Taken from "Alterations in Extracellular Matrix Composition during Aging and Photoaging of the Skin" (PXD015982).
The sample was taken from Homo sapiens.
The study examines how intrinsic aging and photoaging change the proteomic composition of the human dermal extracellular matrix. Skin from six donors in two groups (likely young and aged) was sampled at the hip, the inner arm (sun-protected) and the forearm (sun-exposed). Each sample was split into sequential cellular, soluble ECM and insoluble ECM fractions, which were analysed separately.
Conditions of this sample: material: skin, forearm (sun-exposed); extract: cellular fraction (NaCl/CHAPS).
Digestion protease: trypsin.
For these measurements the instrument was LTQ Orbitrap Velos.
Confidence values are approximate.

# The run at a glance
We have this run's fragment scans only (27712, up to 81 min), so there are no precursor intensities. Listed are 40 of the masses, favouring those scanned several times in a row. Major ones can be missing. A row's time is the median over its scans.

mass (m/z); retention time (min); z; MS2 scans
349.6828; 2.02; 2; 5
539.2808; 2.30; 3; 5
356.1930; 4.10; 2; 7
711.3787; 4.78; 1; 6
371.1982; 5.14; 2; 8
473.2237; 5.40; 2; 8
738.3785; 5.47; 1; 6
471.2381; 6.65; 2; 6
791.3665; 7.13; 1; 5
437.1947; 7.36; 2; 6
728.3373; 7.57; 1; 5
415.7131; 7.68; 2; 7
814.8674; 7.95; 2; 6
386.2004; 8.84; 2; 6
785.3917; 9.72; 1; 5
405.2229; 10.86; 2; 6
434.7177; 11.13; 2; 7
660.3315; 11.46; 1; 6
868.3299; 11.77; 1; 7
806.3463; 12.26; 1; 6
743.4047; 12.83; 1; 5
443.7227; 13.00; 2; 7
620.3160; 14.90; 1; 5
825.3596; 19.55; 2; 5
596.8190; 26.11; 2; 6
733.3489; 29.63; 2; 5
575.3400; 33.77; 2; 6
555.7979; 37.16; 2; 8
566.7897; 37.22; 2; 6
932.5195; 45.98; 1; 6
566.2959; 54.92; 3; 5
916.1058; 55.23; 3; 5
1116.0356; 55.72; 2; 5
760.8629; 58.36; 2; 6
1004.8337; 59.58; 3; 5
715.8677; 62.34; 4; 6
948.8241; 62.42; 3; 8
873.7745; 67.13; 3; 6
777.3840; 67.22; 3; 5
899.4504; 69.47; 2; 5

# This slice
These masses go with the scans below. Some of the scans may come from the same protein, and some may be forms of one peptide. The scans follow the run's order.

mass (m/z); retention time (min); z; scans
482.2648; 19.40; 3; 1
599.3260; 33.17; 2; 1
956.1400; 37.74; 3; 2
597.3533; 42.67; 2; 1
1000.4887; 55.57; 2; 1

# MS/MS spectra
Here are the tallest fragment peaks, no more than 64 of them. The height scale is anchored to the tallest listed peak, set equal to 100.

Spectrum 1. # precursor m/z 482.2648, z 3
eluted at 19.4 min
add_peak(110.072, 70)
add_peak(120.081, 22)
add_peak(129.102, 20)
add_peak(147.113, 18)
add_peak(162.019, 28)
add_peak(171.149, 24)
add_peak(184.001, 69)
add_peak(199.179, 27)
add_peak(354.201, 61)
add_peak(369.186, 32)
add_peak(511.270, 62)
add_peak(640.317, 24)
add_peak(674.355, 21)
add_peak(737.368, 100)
Suggested sequence: KGM[+15.9949]FRTVGQLYK picked at isotope +1, probability 0.30
Protein: Myosin-9 (MYH9, P35579) (or a close relative), if the peptide is right
Annotated peaks: {"120.081": "imm. F", "129.102": "y1-H2O", "147.113": "y1", "369.186": "b6^2", "511.270": "b9^2", "737.368": "b6"}

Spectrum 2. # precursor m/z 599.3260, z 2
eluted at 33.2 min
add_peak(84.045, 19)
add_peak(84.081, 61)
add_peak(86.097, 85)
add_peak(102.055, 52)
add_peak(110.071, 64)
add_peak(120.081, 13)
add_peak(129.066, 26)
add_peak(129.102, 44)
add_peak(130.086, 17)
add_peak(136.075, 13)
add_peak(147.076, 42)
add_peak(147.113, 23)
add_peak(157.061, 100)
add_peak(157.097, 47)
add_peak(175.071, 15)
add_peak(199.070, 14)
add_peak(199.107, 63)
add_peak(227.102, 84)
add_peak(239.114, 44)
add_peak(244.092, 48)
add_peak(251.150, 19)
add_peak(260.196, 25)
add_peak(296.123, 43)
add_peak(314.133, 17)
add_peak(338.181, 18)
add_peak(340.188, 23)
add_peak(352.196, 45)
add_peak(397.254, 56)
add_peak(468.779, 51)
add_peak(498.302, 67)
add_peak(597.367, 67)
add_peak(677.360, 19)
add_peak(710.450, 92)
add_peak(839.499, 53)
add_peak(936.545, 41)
Suggested sequence: SSSPELVTHLK, probability 0.99
Protein: Rho GTPase-activating protein 1 (ARHGAP1, Q07960)
Annotated peaks: {"84.045": "imm. E-H2O", "84.081": "imm. K-NH3", "86.097": "imm. L/I", "102.055": "imm. E", "110.071": "imm. H", "129.102": "y1-H2O", "130.086": "y1-NH3", "147.076": "a2", "147.113": "y1", "157.061": "b2-H2O", "175.071": "b2", "199.107": "internal-PE-CO", "227.102": "internal-PE", "239.114": "internal-TH", "244.092": "b3-H2O", "251.150": "internal-HL", "260.196": "y2", "296.123": "internal-SPE-H2O", "314.133": "internal-SPE", "338.181": "internal-VTH", "340.188": "internal-PEL", "352.196": "internal-THL", "397.254": "y3", "468.779": "y8^2", "498.302": "y4", "597.367": "y5", "677.360": "internal-PELVTH", "710.450": "y6", "839.499": "y7", "936.545": "y8"}

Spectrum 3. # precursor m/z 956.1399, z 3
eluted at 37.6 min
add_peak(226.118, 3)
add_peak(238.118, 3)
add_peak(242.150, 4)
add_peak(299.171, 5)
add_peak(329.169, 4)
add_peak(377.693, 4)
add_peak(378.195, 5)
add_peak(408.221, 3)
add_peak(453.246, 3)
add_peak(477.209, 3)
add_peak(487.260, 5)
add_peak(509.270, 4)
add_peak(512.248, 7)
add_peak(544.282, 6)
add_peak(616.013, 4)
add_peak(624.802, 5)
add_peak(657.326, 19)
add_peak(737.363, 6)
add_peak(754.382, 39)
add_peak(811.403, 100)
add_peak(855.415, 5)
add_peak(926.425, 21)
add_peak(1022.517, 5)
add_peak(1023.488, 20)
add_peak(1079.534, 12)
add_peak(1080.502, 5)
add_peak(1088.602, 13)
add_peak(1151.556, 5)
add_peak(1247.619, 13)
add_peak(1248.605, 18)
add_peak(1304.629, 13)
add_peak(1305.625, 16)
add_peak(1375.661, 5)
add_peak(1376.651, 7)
Suggested sequence: GDAGAP[+15.9949]GERGPPGLAGAPGLRGGAGPP[+15.9949]GPEGGK, probability 0.15; else GDAGAPGERGPP[+15.9949]GLAGAPGLRGGAGPP[+15.9949]GPEGGK, probability 0.15
Positional isomers that this scan does not fully resolve.
Protein: Collagen alpha-1(III) chain (COL3A1, P02461), if the peptide is right
Annotated peaks (first sequence): {"242.150": "internal-GLA", "329.169": "y7^2", "377.693": "y8^2", "487.260": "y5", "544.282": "y6", "624.802": "b14^2", "657.326": "y7", "737.363": "y17-NH3^2", "754.382": "y8", "811.403": "y9", "1248.605": "b14", "1376.651": "b16"}

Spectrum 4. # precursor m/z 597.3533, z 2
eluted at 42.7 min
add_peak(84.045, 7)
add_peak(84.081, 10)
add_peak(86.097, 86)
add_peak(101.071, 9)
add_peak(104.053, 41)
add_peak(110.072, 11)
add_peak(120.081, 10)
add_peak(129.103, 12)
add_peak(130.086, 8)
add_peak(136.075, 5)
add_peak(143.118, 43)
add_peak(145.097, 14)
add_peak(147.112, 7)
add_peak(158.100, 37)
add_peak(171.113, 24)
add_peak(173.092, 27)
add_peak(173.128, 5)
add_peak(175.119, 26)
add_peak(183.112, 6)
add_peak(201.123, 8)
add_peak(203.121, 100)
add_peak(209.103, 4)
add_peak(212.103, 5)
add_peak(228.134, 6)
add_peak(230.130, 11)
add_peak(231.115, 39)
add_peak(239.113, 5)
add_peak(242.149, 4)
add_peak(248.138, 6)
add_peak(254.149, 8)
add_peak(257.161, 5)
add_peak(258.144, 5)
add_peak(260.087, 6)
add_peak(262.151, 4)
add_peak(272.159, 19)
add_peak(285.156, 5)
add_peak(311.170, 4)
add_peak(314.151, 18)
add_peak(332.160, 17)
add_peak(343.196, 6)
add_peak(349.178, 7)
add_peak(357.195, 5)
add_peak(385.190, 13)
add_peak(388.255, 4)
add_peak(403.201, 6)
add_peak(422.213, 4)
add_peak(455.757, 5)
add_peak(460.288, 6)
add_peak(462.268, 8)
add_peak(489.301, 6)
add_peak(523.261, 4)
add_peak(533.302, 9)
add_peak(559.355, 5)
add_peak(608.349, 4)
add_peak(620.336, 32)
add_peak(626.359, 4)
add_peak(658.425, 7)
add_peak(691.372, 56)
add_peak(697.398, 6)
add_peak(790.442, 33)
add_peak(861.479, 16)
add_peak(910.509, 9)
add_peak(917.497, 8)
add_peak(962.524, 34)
Suggested sequence: GLLGGVAHTLQK, probability 0.99
Protein: Perilipin-1 (PLIN1, O60240)
Annotated peaks: {"84.045": "imm. Q-NH3", "84.081": "imm. K-NH3", "86.097": "imm. L/I", "101.071": "imm. Q", "110.072": "imm. H", "129.103": "y1-H2O", "130.086": "y1-NH3", "143.118": "a2", "147.112": "y1", "171.113": "b2", "228.134": "internal-LGG", "257.161": "y2-H2O", "258.144": "y2-NH3", "285.156": "internal-GGVA", "343.196": "internal-TLQ", "388.255": "y3", "455.757": "y9^2", "489.301": "y4", "608.349": "y5-H2O", "626.359": "y5", "697.398": "y6", "910.509": "y9"}
Probable second peptide in the scan: MVTAVASALSSR/2 at m/z 596.82, with y1 175.119, b2 231.115, y2 262.151, b4 403.201, y4 462.268, y5 533.302, y6 620.336, y7 691.372, y8 790.442, y9 861.479, y10 962.524

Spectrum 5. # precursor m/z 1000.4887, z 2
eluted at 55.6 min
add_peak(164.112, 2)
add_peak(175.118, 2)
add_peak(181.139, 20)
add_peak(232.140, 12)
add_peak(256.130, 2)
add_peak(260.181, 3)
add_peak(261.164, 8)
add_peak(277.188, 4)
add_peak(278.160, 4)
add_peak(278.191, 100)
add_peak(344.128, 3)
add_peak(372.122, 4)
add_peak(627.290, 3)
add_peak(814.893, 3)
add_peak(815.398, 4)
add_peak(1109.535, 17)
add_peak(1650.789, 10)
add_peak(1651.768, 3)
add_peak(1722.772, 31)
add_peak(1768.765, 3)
Suggested sequence: unknown

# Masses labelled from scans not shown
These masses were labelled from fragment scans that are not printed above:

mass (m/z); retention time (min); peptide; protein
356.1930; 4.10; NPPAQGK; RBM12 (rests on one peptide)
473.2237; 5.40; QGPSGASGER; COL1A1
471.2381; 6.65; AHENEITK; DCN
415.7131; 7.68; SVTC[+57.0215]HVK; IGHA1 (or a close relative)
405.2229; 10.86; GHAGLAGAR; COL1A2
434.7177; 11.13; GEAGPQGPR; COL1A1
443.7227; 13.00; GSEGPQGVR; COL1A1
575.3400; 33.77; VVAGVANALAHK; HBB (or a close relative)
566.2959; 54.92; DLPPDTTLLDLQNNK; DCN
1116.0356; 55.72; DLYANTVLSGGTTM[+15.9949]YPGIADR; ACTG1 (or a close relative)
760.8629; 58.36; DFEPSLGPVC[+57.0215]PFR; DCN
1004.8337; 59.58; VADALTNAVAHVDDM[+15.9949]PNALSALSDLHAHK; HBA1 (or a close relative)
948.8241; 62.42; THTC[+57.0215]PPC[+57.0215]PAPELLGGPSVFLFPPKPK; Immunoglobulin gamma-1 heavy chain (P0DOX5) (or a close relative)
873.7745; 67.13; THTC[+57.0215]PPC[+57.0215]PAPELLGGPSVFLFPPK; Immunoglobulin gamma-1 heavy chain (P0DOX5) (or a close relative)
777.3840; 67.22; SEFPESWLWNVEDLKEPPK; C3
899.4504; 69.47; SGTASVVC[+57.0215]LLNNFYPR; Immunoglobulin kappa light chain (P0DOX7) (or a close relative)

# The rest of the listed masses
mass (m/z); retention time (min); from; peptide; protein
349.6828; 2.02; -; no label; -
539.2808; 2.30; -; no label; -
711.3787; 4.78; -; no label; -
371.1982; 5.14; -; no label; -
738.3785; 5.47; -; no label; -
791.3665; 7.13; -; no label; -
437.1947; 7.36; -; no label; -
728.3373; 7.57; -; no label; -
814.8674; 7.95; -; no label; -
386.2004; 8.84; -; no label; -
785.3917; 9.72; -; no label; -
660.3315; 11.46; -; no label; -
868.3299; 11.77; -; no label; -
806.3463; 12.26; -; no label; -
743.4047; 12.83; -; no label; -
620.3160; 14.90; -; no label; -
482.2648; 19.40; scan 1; KGM[+15.9949]FRTVGQLYK picked at isotope +1 (only a guess); MYH9 (or a close relative), if the peptide is right
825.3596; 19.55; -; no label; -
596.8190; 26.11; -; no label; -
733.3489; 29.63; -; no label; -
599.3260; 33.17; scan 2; SSSPELVTHLK; ARHGAP1
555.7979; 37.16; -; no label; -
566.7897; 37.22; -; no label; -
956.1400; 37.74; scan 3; GDAGAP[+15.9949]GERGPPGLAGAPGLRGGAGPP[+15.9949]GPEGGK (only a guess); COL3A1, if the peptide is right
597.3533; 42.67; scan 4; GLLGGVAHTLQK; PLIN1
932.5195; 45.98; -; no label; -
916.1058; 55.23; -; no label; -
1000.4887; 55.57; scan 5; no label; -
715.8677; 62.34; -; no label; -